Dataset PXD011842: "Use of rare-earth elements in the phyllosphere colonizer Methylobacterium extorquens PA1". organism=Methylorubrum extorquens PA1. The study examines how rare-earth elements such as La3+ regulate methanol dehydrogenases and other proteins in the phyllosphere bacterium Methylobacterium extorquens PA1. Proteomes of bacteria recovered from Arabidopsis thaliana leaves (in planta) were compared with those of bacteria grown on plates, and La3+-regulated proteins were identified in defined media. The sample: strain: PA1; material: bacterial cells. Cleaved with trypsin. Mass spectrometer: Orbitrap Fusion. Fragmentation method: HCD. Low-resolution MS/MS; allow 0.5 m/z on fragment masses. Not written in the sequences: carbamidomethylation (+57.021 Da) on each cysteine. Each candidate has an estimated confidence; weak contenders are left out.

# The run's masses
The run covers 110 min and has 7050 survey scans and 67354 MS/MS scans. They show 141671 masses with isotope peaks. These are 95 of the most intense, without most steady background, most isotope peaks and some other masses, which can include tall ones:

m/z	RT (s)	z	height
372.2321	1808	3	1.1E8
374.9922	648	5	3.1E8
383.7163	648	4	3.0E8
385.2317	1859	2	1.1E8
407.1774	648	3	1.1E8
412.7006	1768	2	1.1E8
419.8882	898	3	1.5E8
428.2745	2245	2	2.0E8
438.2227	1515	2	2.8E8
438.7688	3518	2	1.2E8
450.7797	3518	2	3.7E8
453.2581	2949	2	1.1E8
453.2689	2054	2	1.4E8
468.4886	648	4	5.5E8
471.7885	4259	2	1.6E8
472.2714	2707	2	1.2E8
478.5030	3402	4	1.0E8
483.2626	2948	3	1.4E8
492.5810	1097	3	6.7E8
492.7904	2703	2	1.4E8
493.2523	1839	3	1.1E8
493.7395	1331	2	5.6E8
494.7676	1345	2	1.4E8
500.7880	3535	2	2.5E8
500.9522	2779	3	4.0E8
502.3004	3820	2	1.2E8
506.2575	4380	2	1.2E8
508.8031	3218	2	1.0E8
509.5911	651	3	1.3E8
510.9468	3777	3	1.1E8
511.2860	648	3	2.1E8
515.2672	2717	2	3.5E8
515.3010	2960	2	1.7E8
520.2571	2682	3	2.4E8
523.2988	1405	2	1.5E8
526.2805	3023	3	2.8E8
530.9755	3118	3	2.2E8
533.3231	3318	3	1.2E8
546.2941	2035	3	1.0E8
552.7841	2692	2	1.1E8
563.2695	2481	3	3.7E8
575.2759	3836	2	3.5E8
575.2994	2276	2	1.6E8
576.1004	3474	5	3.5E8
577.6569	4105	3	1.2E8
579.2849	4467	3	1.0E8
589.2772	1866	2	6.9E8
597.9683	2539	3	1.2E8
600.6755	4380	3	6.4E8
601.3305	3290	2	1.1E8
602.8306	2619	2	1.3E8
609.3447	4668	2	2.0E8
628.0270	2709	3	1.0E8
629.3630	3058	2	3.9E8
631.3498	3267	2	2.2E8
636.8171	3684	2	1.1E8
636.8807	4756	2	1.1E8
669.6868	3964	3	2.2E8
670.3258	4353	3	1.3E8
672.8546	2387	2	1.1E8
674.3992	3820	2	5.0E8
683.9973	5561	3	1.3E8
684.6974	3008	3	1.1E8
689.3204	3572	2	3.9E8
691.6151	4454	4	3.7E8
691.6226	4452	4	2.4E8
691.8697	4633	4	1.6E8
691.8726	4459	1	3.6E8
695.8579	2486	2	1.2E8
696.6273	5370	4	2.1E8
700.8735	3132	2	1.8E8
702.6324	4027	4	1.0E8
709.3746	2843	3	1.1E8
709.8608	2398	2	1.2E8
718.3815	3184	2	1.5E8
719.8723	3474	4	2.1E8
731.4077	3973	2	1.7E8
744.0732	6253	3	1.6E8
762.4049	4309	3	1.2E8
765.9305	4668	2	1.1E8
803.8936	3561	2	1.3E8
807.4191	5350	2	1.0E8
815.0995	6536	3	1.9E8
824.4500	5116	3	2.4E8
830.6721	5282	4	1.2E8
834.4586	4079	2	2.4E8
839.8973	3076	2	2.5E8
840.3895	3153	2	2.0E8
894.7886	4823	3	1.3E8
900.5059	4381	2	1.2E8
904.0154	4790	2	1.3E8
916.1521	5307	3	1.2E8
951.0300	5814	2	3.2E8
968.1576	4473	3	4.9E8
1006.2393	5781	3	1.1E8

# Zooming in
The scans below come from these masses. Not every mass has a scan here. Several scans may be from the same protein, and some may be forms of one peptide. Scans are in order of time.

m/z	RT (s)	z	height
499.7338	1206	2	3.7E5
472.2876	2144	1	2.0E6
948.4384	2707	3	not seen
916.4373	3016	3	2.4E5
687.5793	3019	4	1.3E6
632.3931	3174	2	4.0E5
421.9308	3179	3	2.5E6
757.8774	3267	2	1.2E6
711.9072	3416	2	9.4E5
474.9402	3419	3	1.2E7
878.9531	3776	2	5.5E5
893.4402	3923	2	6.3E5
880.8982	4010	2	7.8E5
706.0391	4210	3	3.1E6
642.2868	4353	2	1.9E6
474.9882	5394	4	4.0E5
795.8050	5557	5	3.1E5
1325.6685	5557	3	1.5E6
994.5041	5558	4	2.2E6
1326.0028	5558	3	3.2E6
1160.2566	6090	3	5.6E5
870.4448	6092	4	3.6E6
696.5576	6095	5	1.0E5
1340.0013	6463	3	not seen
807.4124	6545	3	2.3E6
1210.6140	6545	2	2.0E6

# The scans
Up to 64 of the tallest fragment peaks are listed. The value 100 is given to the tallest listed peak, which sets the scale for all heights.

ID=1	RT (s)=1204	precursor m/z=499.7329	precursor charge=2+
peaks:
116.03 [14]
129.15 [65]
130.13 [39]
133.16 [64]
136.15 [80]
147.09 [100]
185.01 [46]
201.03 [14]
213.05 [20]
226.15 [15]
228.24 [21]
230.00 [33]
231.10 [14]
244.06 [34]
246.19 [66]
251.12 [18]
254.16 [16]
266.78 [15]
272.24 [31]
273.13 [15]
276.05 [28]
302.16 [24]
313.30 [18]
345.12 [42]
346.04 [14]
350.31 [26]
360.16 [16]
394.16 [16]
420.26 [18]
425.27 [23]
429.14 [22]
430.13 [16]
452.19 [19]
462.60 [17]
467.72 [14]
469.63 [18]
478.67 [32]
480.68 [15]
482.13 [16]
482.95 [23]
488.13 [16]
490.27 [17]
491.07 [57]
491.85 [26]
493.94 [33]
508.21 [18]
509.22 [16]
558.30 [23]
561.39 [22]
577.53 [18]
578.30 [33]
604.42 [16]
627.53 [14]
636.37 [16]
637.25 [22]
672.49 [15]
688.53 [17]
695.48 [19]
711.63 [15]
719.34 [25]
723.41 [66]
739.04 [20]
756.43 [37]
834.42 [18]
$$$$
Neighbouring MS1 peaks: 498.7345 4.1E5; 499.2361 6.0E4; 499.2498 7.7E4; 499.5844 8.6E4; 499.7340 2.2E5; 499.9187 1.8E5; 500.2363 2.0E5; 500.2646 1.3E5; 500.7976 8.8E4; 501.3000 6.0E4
Best candidate: CDSQYVVK, high, 99%
Protein: Ribonuclease H (rnhA, A9W185, Methylorubrum extorquens)
Peak labels: 129.15 y1-H2O+; 133.16 a1+; 136.15 immonium Y; 147.09 y1+; 246.19 y2+; 276.05 b2+; 345.12 y3+ or b3-H2O+; 508.21 y4+; 636.37 y5+; 723.41 y6+; 834.42 b7-H2O+

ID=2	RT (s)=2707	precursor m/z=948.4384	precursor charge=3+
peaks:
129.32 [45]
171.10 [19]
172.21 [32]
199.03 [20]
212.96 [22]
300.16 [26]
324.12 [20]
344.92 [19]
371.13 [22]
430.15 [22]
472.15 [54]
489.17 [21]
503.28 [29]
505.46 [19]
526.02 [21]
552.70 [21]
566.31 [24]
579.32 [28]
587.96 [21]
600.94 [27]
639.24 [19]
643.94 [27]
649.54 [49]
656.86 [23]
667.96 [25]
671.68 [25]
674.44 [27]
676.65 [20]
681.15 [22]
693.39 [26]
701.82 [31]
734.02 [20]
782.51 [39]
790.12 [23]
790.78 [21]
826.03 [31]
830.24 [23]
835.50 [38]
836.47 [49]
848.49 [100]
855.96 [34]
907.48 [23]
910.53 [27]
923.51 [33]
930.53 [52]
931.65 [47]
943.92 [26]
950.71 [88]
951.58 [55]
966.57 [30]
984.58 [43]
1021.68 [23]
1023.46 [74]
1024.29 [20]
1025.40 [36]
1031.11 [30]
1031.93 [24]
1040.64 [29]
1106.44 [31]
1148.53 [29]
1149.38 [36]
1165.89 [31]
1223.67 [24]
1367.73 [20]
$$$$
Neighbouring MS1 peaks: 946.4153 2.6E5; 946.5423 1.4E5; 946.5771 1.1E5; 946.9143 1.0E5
Best candidate: GKPDGAAGGAPAPTPDMQAEGMADTSAATAK picked at isotope +1, fairly high, 90%
Protein: Pyruvate dehydrogenase E1 component subunit beta (pdhB, A0A2N9AQK6, Methylorubrum extorquens)
Peak labels: 129.32 y1-H2O+; 579.32 b7-H2O+; 649.54 y7+; 676.65 y14++; 681.15 b16++; 693.39 b9-H2O+; 782.51 b10+; 835.50 y9+; 910.53 b20++; 950.71 b12+; 951.58 b12+ iso1; 966.57 y10+; 1023.46 y11+; 1024.29 y11+ iso1; 1031.11 y21++ or b23-H2O++; 1223.67 y13+

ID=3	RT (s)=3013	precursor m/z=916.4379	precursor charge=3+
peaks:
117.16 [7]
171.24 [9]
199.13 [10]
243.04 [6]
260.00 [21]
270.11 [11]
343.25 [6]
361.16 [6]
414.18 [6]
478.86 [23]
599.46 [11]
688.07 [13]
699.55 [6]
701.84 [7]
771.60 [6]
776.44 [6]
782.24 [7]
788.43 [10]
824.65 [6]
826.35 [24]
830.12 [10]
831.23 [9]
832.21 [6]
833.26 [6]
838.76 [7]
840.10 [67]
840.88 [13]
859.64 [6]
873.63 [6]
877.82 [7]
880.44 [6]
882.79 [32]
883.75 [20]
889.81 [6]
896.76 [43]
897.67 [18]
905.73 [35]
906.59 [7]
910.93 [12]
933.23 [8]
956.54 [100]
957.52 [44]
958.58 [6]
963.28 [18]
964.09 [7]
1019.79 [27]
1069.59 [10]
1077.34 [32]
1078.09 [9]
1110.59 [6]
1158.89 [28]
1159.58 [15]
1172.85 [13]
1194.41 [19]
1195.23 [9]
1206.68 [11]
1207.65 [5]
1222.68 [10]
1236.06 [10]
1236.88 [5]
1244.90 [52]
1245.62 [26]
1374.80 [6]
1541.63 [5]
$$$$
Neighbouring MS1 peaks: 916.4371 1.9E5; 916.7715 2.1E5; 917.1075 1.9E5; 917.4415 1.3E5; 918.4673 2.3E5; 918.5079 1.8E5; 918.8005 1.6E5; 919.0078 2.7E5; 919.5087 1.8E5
Best candidate: VCTAYDIDGQRFDHLPASQAAQQR, high, 99%
Protein: Adenylosuccinate synthetase (purA, B7L289, Methylorubrum extorquens)
Peak labels: 260.00 b2+; 343.25 b3-H2O+; 361.16 b3+; 478.86 y9++; 788.43 y7+; 830.12 y22+++; 840.10 b14++; 859.64 y8+; 896.76 b15++; 905.73 y16++; 956.54 y9+; 957.52 y9+ iso1; 963.28 y17++; 1019.79 y18++; 1069.59 y10+; 1077.34 y19++; 1158.89 y20++ or b21++; 1194.41 y21++; 1206.68 y11+; 1207.65 y11+ iso1; 1236.06 y22-NH3++ or y22-H2O++; 1244.90 y22++; 1541.63 b13+

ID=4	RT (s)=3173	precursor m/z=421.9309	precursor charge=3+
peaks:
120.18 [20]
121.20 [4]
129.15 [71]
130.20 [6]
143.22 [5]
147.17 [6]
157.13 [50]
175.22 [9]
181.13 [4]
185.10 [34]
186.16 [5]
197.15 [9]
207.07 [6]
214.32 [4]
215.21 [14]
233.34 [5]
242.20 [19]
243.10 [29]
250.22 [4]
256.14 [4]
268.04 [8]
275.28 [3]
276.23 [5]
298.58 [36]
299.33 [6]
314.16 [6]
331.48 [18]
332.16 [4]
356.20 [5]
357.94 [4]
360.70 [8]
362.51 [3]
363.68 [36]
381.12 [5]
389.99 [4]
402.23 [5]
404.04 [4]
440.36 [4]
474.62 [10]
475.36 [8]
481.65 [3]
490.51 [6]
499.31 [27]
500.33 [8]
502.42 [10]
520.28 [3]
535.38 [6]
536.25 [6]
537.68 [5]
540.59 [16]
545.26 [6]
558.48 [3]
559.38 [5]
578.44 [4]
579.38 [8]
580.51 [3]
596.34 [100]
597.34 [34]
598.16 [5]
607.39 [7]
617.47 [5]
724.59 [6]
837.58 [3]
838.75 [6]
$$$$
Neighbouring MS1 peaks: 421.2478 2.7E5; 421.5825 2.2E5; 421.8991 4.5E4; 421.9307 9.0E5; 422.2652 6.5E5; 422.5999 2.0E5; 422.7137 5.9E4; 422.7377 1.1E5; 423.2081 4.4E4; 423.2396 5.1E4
Best candidate: LALELKPPGVAR, high, 99%
Protein: Ribonuclease H (rnhA, A9W185, Methylorubrum extorquens)
Peak labels: 157.13 a2+ or y1-H2O+; 175.22 y1+; 185.10 b2+; 242.20 y7+++; 298.58 y6++; 402.23 y4+; 499.31 y5+; 500.33 y5+ iso1; 540.59 y10++ or b5+; 596.34 y6+; 597.34 y6+ iso1; 724.59 y7+; 837.58 y8+

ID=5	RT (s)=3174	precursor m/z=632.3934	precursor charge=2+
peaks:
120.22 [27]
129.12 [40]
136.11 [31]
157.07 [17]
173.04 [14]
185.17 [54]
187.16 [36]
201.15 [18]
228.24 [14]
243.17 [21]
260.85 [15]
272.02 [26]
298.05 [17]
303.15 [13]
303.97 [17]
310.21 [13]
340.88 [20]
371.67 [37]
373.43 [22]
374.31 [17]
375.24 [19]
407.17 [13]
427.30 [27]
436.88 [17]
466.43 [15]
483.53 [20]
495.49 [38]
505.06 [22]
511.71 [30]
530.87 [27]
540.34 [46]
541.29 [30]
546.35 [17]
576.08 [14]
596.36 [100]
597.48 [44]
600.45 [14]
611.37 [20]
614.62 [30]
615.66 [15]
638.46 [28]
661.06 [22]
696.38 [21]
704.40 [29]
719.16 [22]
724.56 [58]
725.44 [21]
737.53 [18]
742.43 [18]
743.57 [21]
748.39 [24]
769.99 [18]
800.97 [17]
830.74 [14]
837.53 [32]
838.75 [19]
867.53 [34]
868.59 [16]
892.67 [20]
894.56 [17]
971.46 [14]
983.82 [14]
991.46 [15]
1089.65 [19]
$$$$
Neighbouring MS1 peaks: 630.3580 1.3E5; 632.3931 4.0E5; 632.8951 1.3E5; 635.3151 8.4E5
The same neutral mass as scan 4, at another charge and at about the same time. The peaks in common include that scan's b2+, y6+, y7+ and y8+.
Best candidate: LALELKPPGVAR, high, 99%
Protein: Ribonuclease H (rnhA, A9W185, Methylorubrum extorquens)
Peak labels: 157.07 a2+ or y1-H2O+; 185.17 b2+; 228.24 y2-H2O+; 427.30 b4+; 540.34 b5+; 576.08 y11++; 596.36 y6+; 597.48 y6+ iso1; 724.56 y7+; 725.44 y7+ iso1; 737.53 a7+; 748.39 b7-NH3+; 837.53 y8+; 1089.65 b11+

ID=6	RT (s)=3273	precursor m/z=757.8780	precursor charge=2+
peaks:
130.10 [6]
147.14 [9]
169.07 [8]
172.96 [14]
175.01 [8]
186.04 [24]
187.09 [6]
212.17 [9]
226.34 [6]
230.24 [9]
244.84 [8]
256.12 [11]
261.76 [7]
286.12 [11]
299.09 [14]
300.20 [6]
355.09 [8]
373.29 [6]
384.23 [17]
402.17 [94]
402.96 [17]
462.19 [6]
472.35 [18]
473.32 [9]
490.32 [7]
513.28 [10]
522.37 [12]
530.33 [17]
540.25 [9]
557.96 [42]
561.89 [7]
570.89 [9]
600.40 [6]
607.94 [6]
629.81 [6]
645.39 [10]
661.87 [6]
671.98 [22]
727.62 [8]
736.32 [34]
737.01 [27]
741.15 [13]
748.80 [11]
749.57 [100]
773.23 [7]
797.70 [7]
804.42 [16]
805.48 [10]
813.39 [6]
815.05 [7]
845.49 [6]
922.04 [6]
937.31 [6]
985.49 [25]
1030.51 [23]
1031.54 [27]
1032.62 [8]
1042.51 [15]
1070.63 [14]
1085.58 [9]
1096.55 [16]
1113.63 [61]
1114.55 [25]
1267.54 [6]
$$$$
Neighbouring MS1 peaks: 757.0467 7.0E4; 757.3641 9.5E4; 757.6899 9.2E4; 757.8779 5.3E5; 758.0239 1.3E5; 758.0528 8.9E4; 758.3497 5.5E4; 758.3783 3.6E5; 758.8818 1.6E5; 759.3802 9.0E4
Best candidate: [Carbamyl]-ELDALREDGAPGTK, fairly high, 90%
Protein: Adenylosuccinate synthetase (purA, B7L289, Methylorubrum extorquens)
Peak labels: 130.10 y1-NH3+; 147.14 y1+; 172.96 b1+; 230.24 y2-H2O+; 286.12 b2+; 373.29 a3+; 402.17 y4+; 472.35 b4+; 522.37 y10++; 530.33 y6+; 557.96 y11++; 645.39 y7+; 671.98 y13++; 741.15 b6+; 748.80 prec-H2O++; 985.49 b8+; 1042.51 b9+; 1096.55 b10-NH3+ or y11-H2O+; 1113.63 b10+; 1267.54 b12+

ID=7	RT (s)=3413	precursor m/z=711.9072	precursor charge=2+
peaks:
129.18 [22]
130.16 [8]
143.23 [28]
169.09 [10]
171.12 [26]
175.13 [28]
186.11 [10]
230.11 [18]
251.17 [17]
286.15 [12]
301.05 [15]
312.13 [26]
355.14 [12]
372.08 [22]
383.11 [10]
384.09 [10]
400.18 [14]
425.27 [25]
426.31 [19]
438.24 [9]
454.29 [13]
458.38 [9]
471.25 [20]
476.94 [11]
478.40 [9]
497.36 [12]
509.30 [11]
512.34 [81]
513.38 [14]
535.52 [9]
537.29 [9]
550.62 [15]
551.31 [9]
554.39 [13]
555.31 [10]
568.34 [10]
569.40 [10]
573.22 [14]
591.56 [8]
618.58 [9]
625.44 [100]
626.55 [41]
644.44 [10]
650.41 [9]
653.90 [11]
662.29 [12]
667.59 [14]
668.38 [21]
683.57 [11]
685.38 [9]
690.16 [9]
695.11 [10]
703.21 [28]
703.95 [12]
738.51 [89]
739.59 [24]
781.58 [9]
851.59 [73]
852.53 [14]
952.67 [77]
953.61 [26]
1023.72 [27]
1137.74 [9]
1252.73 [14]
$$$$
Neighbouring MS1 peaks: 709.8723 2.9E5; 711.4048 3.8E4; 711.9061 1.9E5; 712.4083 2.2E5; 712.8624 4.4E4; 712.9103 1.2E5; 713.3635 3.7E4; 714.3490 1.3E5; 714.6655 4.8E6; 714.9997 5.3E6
Best candidate: VADNATLILSLHR, high, 99%
Protein: Adenylosuccinate synthetase (purA, B7L289, Methylorubrum extorquens)
Peak labels: 143.23 a2+; 171.12 b2+; 175.13 y1+; 286.15 b3+; 312.13 y2+; 383.11 b4-NH3+; 400.18 b4+; 425.27 y3+; 454.29 b5-NH3+; 471.25 b5+; 476.94 y8++; 512.34 y4+; 513.38 y4+ iso1; 554.39 b6-H2O+; 569.40 y10++; 625.44 y5+; 626.55 y5+ iso1; 668.38 b7-NH3+; 685.38 b7+; 703.21 prec-H2O++; 738.51 y6+; 739.59 y6+ iso1; 851.59 y7+; 852.53 y7+ iso1; 952.67 y8+; 953.61 y8+ iso1; 1023.72 y9+; 1137.74 y10+; 1252.73 y11+

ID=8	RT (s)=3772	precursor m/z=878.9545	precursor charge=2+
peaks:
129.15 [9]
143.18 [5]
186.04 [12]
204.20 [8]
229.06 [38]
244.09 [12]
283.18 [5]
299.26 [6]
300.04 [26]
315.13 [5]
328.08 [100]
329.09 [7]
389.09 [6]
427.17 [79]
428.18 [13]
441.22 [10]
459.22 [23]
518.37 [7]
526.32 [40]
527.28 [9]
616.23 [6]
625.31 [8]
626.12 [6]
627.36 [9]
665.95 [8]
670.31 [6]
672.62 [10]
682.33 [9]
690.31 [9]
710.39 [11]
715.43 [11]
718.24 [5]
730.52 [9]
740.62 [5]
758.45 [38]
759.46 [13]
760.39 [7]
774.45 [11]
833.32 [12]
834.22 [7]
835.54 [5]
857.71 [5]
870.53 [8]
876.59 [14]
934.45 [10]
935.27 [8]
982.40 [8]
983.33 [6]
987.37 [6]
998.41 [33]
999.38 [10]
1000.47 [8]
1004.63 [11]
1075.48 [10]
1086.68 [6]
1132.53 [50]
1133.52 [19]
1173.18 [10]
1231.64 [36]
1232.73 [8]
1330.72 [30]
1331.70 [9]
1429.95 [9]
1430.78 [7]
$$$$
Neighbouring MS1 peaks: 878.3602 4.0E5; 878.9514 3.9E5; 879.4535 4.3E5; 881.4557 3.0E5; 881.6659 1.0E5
Best candidate: [Carbamyl]-ANVVVVGAQWGDEGKGK, fairly high, 90%
Protein: Adenylosuccinate synthetase (purA, B7L289, Methylorubrum extorquens)
Peak labels: 129.15 y1-H2O+; 186.04 y2-H2O+; 204.20 y2+; 229.06 b2+; 300.04 a3+; 315.13 y3-NH3+; 328.08 b3+; 427.17 b4+; 428.18 b4+ iso1; 518.37 y5+; 526.32 b5+; 527.28 b5+ iso1; 625.31 b6+; 665.95 y13++; 682.33 b7+; 690.31 y7+; 715.43 y14++; 876.59 y8+; 1004.63 y9+; 1075.48 y10+; 1132.53 y11+; 1133.52 y11+ iso1; 1231.64 y12+; 1232.73 y12+ iso1; 1330.72 y13+; 1331.70 y13+ iso1; 1429.95 y14+; 1430.78 y14+ iso1

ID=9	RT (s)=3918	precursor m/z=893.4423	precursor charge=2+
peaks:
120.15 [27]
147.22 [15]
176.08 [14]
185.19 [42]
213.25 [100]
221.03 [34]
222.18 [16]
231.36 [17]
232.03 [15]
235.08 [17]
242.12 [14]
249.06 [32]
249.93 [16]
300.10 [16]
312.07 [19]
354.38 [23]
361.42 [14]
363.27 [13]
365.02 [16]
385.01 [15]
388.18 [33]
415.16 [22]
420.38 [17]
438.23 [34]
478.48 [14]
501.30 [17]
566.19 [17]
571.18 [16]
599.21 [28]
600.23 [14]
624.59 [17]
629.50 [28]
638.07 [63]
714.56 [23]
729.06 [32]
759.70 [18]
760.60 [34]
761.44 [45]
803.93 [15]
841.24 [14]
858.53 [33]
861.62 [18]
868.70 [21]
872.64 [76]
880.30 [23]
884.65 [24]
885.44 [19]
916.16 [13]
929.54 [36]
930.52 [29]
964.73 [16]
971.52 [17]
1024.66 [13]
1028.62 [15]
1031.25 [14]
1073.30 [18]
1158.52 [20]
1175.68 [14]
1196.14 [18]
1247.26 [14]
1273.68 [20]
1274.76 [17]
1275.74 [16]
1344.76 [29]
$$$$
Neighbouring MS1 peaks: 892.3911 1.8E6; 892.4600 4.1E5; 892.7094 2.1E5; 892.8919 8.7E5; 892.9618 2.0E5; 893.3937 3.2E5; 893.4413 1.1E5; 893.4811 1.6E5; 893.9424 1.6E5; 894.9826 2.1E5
Best candidate: VLVMGEEVAEYQGAYK, high, 99%
Protein: Pyruvate dehydrogenase E1 component subunit beta (pdhB, A0A2N9AQK6, Methylorubrum extorquens)
Peak labels: 147.22 y1+; 185.19 a2+; 213.25 b2+; 312.07 b3+; 363.27 y3-H2O+; 420.38 y4-H2O+; 438.23 y4+; 566.19 y5+; 629.50 b6+; 729.06 y13-H2O++ or y6+; 858.53 y7+; 884.65 prec-H2O++; 929.54 y8+; 1028.62 y9+

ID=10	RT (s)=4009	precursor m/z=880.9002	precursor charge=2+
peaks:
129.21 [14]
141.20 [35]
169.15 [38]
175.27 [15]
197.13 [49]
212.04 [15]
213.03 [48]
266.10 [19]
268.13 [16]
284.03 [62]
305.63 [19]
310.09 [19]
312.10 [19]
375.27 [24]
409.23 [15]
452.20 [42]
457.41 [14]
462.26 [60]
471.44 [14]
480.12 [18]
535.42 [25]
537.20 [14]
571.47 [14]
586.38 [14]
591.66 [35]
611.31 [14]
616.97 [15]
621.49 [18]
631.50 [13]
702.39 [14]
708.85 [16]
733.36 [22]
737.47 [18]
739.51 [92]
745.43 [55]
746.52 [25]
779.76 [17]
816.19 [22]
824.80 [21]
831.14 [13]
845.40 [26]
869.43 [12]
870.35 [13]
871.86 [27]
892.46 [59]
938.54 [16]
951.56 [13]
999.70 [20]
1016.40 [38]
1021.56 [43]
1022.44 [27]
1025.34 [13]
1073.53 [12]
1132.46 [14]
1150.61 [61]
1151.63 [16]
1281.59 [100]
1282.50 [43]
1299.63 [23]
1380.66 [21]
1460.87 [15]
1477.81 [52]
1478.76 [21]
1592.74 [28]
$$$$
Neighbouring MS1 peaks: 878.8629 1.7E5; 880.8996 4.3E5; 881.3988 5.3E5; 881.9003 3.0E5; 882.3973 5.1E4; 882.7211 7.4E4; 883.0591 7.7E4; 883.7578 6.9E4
Best candidate: APDPVMEEFPADSPMK, high, 99%
Protein: Pyruvate dehydrogenase E1 component subunit beta (pdhB, A0A2N9AQK6, Methylorubrum extorquens)
Peak labels: 129.21 y1-H2O+; 141.20 a2+; 169.15 b2+; 266.10 b3-H2O+; 284.03 b3+; 375.27 y3+; 462.26 y4+; 611.31 b6+; 739.51 y13++; 745.43 y7+; 746.52 y7+ iso1; 845.40 y15++; 869.43 b8+; 871.86 prec-H2O++; 892.46 y8+; 1016.40 b9+; 1021.56 y9+; 1022.44 y9+ iso1; 1132.46 y10-H2O+; 1150.61 y10+; 1151.63 y10+ iso1; 1281.59 y11+; 1282.50 y11+ iso1; 1299.63 b12+; 1380.66 y12+; 1477.81 y13+; 1478.76 y13+ iso1; 1592.74 y14+

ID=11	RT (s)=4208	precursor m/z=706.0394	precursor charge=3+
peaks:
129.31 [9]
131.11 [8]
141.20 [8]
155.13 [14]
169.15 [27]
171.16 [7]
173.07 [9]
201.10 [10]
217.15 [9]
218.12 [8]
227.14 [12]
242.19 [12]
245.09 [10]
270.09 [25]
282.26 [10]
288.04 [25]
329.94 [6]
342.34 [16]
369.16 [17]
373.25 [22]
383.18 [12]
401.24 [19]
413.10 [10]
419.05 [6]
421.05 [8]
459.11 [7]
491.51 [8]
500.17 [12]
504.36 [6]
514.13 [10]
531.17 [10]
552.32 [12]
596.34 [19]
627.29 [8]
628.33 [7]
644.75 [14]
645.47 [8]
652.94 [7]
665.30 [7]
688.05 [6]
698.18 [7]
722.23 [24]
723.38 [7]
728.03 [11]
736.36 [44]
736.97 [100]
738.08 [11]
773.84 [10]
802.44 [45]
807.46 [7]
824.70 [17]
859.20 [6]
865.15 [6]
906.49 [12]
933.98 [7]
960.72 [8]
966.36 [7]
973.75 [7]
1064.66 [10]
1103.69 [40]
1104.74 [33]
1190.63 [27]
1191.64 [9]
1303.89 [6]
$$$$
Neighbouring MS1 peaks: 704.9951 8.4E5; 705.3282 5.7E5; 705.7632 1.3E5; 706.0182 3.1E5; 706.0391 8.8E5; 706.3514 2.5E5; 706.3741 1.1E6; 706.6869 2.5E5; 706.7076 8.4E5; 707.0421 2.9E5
Best candidate: ATDILMPALSPTMEEGKLAK, high, 99%
Protein: Pyruvate dehydrogenase E1 component subunit beta (pdhB, A0A2N9AQK6, Methylorubrum extorquens)
Peak labels: 155.13 b2-H2O+; 173.07 b2+; 201.10 y2-NH3+ or b4++; 270.09 b3-H2O+; 288.04 b3+; 373.25 a4+; 383.18 b4-H2O+; 401.24 b4+; 491.51 y14+++; 514.13 b5+; 552.32 y10++; 627.29 b6-H2O+ or y6-H2O+; 645.47 y6+ or b6+; 688.05 y13++; 736.36 b14++ or y14++; 1103.69 y10+; 1104.74 y10+ iso1; 1190.63 y11+; 1191.64 y11+ iso1; 1303.89 y12+

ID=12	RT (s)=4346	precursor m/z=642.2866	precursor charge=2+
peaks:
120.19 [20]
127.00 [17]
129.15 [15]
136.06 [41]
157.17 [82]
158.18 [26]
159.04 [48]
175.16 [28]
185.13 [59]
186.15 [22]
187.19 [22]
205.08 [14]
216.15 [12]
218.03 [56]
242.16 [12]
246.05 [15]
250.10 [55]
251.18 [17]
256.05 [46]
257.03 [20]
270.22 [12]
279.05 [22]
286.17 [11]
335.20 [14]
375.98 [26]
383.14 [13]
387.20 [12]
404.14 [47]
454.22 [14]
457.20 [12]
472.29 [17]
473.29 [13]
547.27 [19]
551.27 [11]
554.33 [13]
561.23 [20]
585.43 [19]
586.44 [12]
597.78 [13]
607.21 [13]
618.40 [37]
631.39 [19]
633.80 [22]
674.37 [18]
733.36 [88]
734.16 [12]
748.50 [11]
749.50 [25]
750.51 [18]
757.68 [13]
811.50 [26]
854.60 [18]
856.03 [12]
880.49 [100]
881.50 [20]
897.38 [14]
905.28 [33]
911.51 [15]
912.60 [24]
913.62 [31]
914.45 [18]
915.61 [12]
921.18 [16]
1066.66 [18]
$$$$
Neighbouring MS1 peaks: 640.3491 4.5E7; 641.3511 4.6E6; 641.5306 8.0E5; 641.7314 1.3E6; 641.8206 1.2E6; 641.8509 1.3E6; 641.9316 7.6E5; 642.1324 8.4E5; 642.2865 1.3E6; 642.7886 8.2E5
Best candidate: CGWFDACLVR, high, 99%
Protein: Adenylosuccinate synthetase (purA, B7L289, Methylorubrum extorquens)
Peak labels: 120.19 immonium F; 157.17 y1-H2O+; 159.04 immonium W; 175.16 y1+; 218.03 b2+; 387.20 y3+; 404.14 b3+; 547.27 y4+; 551.27 b4+; 618.40 y5+; 733.36 y6+; 734.16 y6+ iso1; 880.49 y7+; 881.50 y7+ iso1; 897.38 b7+; 1066.66 y8+

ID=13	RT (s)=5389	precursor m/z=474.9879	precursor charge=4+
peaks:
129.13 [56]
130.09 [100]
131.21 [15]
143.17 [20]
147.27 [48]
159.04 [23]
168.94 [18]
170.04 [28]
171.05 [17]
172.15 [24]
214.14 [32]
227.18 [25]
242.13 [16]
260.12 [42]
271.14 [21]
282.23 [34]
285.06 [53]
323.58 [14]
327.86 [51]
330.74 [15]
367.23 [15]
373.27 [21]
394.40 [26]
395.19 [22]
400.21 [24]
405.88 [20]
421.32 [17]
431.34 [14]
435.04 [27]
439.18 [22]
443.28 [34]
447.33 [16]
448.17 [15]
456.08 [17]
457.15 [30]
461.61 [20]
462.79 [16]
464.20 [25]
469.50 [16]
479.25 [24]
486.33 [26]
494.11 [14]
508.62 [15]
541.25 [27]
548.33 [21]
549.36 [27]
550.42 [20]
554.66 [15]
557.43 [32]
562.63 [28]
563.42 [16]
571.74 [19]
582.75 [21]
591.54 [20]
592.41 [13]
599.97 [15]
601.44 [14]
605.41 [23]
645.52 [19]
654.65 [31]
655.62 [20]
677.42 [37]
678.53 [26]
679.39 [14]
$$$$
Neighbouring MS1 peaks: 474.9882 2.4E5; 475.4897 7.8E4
Best candidate: not identified

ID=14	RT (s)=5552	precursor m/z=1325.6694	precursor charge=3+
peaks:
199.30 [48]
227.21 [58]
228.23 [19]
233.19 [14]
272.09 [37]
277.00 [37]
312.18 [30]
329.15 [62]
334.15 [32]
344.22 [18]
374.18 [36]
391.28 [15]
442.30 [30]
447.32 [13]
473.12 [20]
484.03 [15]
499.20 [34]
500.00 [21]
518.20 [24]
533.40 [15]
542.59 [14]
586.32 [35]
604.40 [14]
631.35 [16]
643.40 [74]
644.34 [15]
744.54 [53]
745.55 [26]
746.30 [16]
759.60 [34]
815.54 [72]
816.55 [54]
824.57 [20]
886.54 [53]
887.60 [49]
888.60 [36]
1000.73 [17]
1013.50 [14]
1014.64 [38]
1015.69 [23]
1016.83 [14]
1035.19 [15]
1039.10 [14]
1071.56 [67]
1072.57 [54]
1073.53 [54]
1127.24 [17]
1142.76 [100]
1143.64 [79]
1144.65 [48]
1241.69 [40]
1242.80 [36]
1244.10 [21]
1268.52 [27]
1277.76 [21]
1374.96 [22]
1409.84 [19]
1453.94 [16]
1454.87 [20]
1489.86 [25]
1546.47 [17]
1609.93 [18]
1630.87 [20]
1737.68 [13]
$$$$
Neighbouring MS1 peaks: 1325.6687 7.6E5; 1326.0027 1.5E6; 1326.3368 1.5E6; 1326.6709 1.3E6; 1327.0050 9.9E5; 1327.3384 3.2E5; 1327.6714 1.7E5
Best candidate: ILFEGAQGALLDVDHGTYPFVTSSNTVAGQAATGSGLGPR, high, 99%
Protein: Adenylosuccinate synthetase (purA, B7L289, Methylorubrum extorquens)
Peak labels: 199.30 a2+; 227.21 b2+; 272.09 y2+; 312.18 y3-NH3+; 329.15 y3+; 374.18 b3+; 442.30 y4+; 499.20 y5+; 586.32 y6+; 631.35 b6+; 643.40 y7+; 644.34 y7+ iso1; 744.54 y8+; 745.55 y8+ iso1; 759.60 b7+; 815.54 y9+; 886.54 y10+; 1000.73 b10+; 1014.64 y11+; 1015.69 y11+ iso1; 1071.56 y12+; 1072.57 y12+ iso1; 1073.53 b20++; 1142.76 y13+; 1143.64 y13+ iso1; 1241.69 y14+; 1242.80 y14+ iso1; 1630.87 y18+

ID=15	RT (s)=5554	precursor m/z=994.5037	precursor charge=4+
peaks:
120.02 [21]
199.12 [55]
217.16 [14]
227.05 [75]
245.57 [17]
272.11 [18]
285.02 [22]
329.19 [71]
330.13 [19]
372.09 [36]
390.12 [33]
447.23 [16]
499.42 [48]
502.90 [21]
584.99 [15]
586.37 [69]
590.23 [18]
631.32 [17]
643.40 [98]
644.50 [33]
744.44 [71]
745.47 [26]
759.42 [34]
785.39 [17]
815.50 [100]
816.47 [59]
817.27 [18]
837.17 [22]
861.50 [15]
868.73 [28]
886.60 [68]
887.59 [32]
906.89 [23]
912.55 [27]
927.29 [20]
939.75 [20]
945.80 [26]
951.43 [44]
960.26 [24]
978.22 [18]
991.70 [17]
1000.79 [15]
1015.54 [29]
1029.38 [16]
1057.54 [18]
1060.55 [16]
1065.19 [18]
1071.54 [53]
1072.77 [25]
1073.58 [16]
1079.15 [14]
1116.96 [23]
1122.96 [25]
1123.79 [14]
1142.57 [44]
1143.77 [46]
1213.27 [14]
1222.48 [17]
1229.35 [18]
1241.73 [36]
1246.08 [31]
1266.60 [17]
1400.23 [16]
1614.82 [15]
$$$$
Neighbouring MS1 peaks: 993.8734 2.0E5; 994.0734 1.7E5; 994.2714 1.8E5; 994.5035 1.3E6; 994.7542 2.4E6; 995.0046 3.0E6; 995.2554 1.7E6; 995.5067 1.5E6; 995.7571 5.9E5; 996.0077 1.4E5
Same neutral mass as scan 14, in a different charge state and at about the same time. The peaks in common include scan 14's y6+, y7+, y8+, y9+, y10+, y12+, y13+ and y14+.
Best candidate: ILFEGAQGALLDVDHGTYPFVTSSNTVAGQAATGSGLGPR, high, 99%
Protein: Adenylosuccinate synthetase (purA, B7L289, Methylorubrum extorquens)
Peak labels: 120.02 immonium F; 199.12 a2+; 272.11 y2+; 329.19 y3+; 499.42 y5+; 586.37 y6+; 631.32 b6+; 643.40 y7+; 644.50 y7+ iso1; 744.44 y8+; 745.47 y8+ iso1; 759.42 b7+; 815.50 y9+; 886.60 y10+; 951.43 b18++; 1071.54 y12+; 1122.96 b21++; 1142.57 y13+; 1241.73 y14+

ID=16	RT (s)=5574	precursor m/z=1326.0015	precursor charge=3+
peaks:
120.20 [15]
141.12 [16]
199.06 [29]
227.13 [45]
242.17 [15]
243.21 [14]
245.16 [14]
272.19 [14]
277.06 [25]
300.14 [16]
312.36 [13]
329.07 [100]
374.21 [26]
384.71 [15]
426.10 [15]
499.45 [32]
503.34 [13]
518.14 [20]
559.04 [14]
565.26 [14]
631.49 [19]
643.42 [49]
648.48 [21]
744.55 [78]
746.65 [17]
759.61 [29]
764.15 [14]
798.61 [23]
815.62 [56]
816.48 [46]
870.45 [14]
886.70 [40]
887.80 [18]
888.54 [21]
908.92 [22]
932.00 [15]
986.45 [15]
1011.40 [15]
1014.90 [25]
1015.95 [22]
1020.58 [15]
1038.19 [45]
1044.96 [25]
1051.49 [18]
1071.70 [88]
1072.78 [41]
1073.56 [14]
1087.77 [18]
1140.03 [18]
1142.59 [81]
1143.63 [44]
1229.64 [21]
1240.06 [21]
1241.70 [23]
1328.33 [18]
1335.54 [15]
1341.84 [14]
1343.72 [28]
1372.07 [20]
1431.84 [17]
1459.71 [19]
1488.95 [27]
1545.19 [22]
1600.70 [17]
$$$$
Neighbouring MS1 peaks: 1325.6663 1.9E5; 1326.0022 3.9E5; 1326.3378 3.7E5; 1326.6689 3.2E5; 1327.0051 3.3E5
Best candidate: ILFEGAQGALLDVDHGTYPFVTSSNTVAGQAATGSGLGPR picked at isotope +1, medium, 80%
Protein: Adenylosuccinate synthetase (purA, B7L289, Methylorubrum extorquens), if the peptide is right
Peak labels: 120.20 immonium F; 227.13 b2+; 272.19 y2+; 312.36 y3-NH3+; 329.07 y3+; 374.21 b3+; 499.45 y5+; 503.34 b4+; 631.49 b6+; 643.42 y7+; 744.55 y8+; 759.61 b7+; 798.61 b8-H2O+ or y9-NH3+; 815.62 y9+; 870.45 b9-NH3+; 886.70 y10+; 887.80 y10+ iso1; 1038.19 y22++; 1071.70 y12+; 1072.78 y12+ iso1; 1142.59 y13+; 1143.63 y13+ iso1; 1241.70 y14+; 1431.84 y29++; 1545.19 y31++ or b30++

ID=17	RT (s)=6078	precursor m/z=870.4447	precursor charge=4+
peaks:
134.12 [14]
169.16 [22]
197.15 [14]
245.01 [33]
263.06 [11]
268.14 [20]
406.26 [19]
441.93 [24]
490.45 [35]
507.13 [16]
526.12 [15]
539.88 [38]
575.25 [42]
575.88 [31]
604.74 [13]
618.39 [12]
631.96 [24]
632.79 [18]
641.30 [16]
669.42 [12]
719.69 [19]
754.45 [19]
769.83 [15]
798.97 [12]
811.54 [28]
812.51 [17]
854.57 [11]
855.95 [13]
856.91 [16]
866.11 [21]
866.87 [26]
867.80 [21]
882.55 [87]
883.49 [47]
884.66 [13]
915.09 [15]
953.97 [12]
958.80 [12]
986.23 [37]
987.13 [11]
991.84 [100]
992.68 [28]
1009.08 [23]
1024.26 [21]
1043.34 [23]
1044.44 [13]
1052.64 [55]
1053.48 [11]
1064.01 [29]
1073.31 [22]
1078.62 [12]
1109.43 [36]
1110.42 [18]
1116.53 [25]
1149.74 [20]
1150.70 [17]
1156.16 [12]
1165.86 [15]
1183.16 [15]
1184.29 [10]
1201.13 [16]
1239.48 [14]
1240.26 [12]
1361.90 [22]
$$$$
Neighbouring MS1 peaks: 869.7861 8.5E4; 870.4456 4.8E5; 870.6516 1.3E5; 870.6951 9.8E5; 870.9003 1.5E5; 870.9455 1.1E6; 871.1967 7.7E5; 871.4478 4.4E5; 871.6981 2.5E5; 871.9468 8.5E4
Best candidate: RIEELIGAPVALLSTSPERDDTILMHNPFED, high, 99%
Protein: Adenylosuccinate synthetase (purA, B7L289, Methylorubrum extorquens)
Peak labels: 134.12 y1+; 263.06 y2+; 406.26 b7++; 441.93 b8++; 490.45 b9++; 507.13 y4+; 539.88 b10++; 575.25 b11++; 631.96 b12++; 641.30 b5+; 754.45 b6+; 811.54 b7+; 812.51 b7+ iso1; 882.55 b8+; 883.49 b8+ iso1; 915.09 y15++; 958.80 y16++; 991.84 b27+++; 1009.08 y17++; 1052.64 y18++; 1078.62 b10+; 1109.43 y19++; 1149.74 b11+; 1150.70 b11+ iso1; 1165.86 y20++; 1201.13 y21++; 1239.48 b23++

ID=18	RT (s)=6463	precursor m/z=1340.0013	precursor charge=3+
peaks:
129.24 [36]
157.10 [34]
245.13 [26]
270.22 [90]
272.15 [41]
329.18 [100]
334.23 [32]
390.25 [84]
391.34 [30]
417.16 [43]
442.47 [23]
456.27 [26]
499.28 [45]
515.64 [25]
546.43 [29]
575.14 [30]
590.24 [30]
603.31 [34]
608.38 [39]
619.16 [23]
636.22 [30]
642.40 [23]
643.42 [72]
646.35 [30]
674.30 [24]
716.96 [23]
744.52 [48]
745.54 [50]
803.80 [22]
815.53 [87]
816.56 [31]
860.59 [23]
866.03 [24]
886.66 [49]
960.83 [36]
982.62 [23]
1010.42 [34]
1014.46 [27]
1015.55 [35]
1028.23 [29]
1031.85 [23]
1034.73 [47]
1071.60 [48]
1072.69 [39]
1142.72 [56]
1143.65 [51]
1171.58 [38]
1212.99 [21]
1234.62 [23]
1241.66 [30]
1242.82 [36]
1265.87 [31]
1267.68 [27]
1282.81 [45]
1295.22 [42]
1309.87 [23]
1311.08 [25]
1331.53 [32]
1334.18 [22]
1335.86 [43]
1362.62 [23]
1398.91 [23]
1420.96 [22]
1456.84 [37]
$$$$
Against scan 14, the neutral mass is about 43.00 Da heavier. Recurring here: scan 14's y7+, y8+, y9+, y10+, y11+, y12+, y13+ and y14+. Moved by the same mass: scan 14's b2+ to 270.22, b3+ to 417.16, b6+ to 674.30.
Best candidate: [Carbamyl]-ILFEGAQGALLDVDHGTYPFVTSSNTVAGQAATGSGLGPR, fairly high, 90%
Protein: Adenylosuccinate synthetase (purA, B7L289, Methylorubrum extorquens)
Peak labels: 129.24 a1+; 157.10 b1+; 270.22 b2+; 272.15 y2+; 329.18 y3+; 417.16 b3+; 442.47 y4+; 499.28 y5+; 546.43 b4+; 603.31 b5+; 643.42 y7+; 674.30 b6+; 744.52 y8+; 815.53 y9+; 816.56 y9+ iso1; 886.66 y10+; 1014.46 y11+; 1071.60 y12+; 1072.69 y12+ iso1; 1142.72 y13+; 1143.65 y13+ iso1; 1241.66 y14+; 1334.18 prec-H2O+++; 1456.84 y16+

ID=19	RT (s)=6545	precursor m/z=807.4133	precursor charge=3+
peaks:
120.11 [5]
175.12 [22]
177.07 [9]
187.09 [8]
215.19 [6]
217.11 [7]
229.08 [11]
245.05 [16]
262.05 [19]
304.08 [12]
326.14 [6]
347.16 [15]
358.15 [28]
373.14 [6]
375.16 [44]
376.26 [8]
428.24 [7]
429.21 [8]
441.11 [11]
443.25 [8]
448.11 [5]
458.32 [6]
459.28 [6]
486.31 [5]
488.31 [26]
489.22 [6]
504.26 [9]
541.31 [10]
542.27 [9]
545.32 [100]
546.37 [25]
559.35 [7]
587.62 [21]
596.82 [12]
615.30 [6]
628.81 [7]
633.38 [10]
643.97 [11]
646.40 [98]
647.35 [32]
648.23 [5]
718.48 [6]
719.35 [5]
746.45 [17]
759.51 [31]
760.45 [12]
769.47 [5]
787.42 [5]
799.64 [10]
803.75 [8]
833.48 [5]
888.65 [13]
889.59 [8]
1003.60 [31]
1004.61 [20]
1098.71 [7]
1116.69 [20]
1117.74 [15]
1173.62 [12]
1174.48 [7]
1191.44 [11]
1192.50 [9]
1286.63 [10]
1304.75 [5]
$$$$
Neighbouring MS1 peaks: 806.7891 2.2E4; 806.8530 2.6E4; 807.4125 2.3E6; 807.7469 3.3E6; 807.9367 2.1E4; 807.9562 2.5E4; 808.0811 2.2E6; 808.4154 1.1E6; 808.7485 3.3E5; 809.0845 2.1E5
Best candidate: GFGLEEISEQTILDELTGIAER, high, 99%
Protein: Adenylosuccinate synthetase (purA, B7L289, Methylorubrum extorquens)
Peak labels: 120.11 immonium F; 175.12 y1+; 177.07 a2+; 187.09 b2-H2O+; 245.05 y4++ or b3-NH3+; 262.05 b3+; 304.08 y2+; 347.16 a4+; 358.15 y3-NH3+ or b4-NH3+; 375.16 y3+ or b4+; 486.31 b5-H2O+; 488.31 y4+; 489.22 y4+ iso1; 504.26 b5+; 545.32 y5+; 546.37 y5+ iso1; 633.38 b6+; 643.97 b12-H2O++; 646.40 y6+; 647.35 y6+ iso1; 718.48 a7+; 746.45 b7+; 759.51 y7+; 760.45 y7+ iso1; 833.48 b8+; 1003.60 y9+; 1004.61 y9+ iso1; 1098.71 y10-H2O+; 1116.69 y10+; 1117.74 y10+ iso1; 1191.44 b11+; 1192.50 b11+ iso1; 1286.63 b12-H2O+; 1304.75 b12+

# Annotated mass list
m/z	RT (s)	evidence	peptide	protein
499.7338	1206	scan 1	CDSQYVVK	rnhA
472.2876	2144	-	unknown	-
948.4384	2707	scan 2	GKPDGAAGGAPAPTPDMQAEGMADTSAATAK picked at isotope +1	pdhB
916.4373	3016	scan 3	VCTAYDIDGQRFDHLPASQAAQQR	purA
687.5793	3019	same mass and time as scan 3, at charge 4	VCTAYDIDGQRFDHLPASQAAQQR	purA
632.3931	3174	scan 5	LALELKPPGVAR	rnhA
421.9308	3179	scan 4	LALELKPPGVAR	rnhA
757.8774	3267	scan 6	[Carbamyl]-ELDALREDGAPGTK	purA
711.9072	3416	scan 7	VADNATLILSLHR	purA
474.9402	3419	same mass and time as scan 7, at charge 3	VADNATLILSLHR	purA
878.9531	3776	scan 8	[Carbamyl]-ANVVVVGAQWGDEGKGK	purA
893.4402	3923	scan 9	VLVMGEEVAEYQGAYK	pdhB
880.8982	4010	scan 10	APDPVMEEFPADSPMK	pdhB
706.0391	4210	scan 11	ATDILMPALSPTMEEGKLAK	pdhB
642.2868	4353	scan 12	CGWFDACLVR	purA
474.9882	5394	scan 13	unknown	-
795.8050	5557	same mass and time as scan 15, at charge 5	ILFEGAQGALLDVDHGTYPFVTSSNTVAGQAATGSGLGPR	purA
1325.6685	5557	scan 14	ILFEGAQGALLDVDHGTYPFVTSSNTVAGQAATGSGLGPR	purA
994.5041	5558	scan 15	ILFEGAQGALLDVDHGTYPFVTSSNTVAGQAATGSGLGPR	purA
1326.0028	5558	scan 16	ILFEGAQGALLDVDHGTYPFVTSSNTVAGQAATGSGLGPR picked at isotope +1 (uncertain)	purA, if the peptide is right
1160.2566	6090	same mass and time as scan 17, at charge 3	RIEELIGAPVALLSTSPERDDTILMHNPFED	purA
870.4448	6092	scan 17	RIEELIGAPVALLSTSPERDDTILMHNPFED	purA
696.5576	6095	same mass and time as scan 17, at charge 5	RIEELIGAPVALLSTSPERDDTILMHNPFED	purA
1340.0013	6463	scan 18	[Carbamyl]-ILFEGAQGALLDVDHGTYPFVTSSNTVAGQAATGSGLGPR	purA
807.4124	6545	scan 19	GFGLEEISEQTILDELTGIAER	purA
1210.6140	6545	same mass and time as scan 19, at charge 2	GFGLEEISEQTILDELTGIAER	purA

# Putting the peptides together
- Scans 1, 4 and 5: 2 peptides of Ribonuclease H (rnhA, A9W185, Methylorubrum extorquens). These scans cover residues 70-77 and 208-219 of its 228 residues.
- Scans 2, 9, 10 and 11: 4 peptides of Pyruvate dehydrogenase E1 component subunit beta (pdhB, A0A2N9AQK6, Methylorubrum extorquens). These scans cover residues 2-21, 94-124, 143-158 and 180-195 of its 482 residues.
- Scans 3, 6, 7, 8, 12, 14, 15, 17, 18 and 19: 8 peptides of Adenylosuccinate synthetase (purA, B7L289, Methylorubrum extorquens). These scans cover residues 2-18, 100-126, 175-196, 218-257, 307-316, 343-366 and 400-430 of its 430 residues. Scan 16 may belong here too.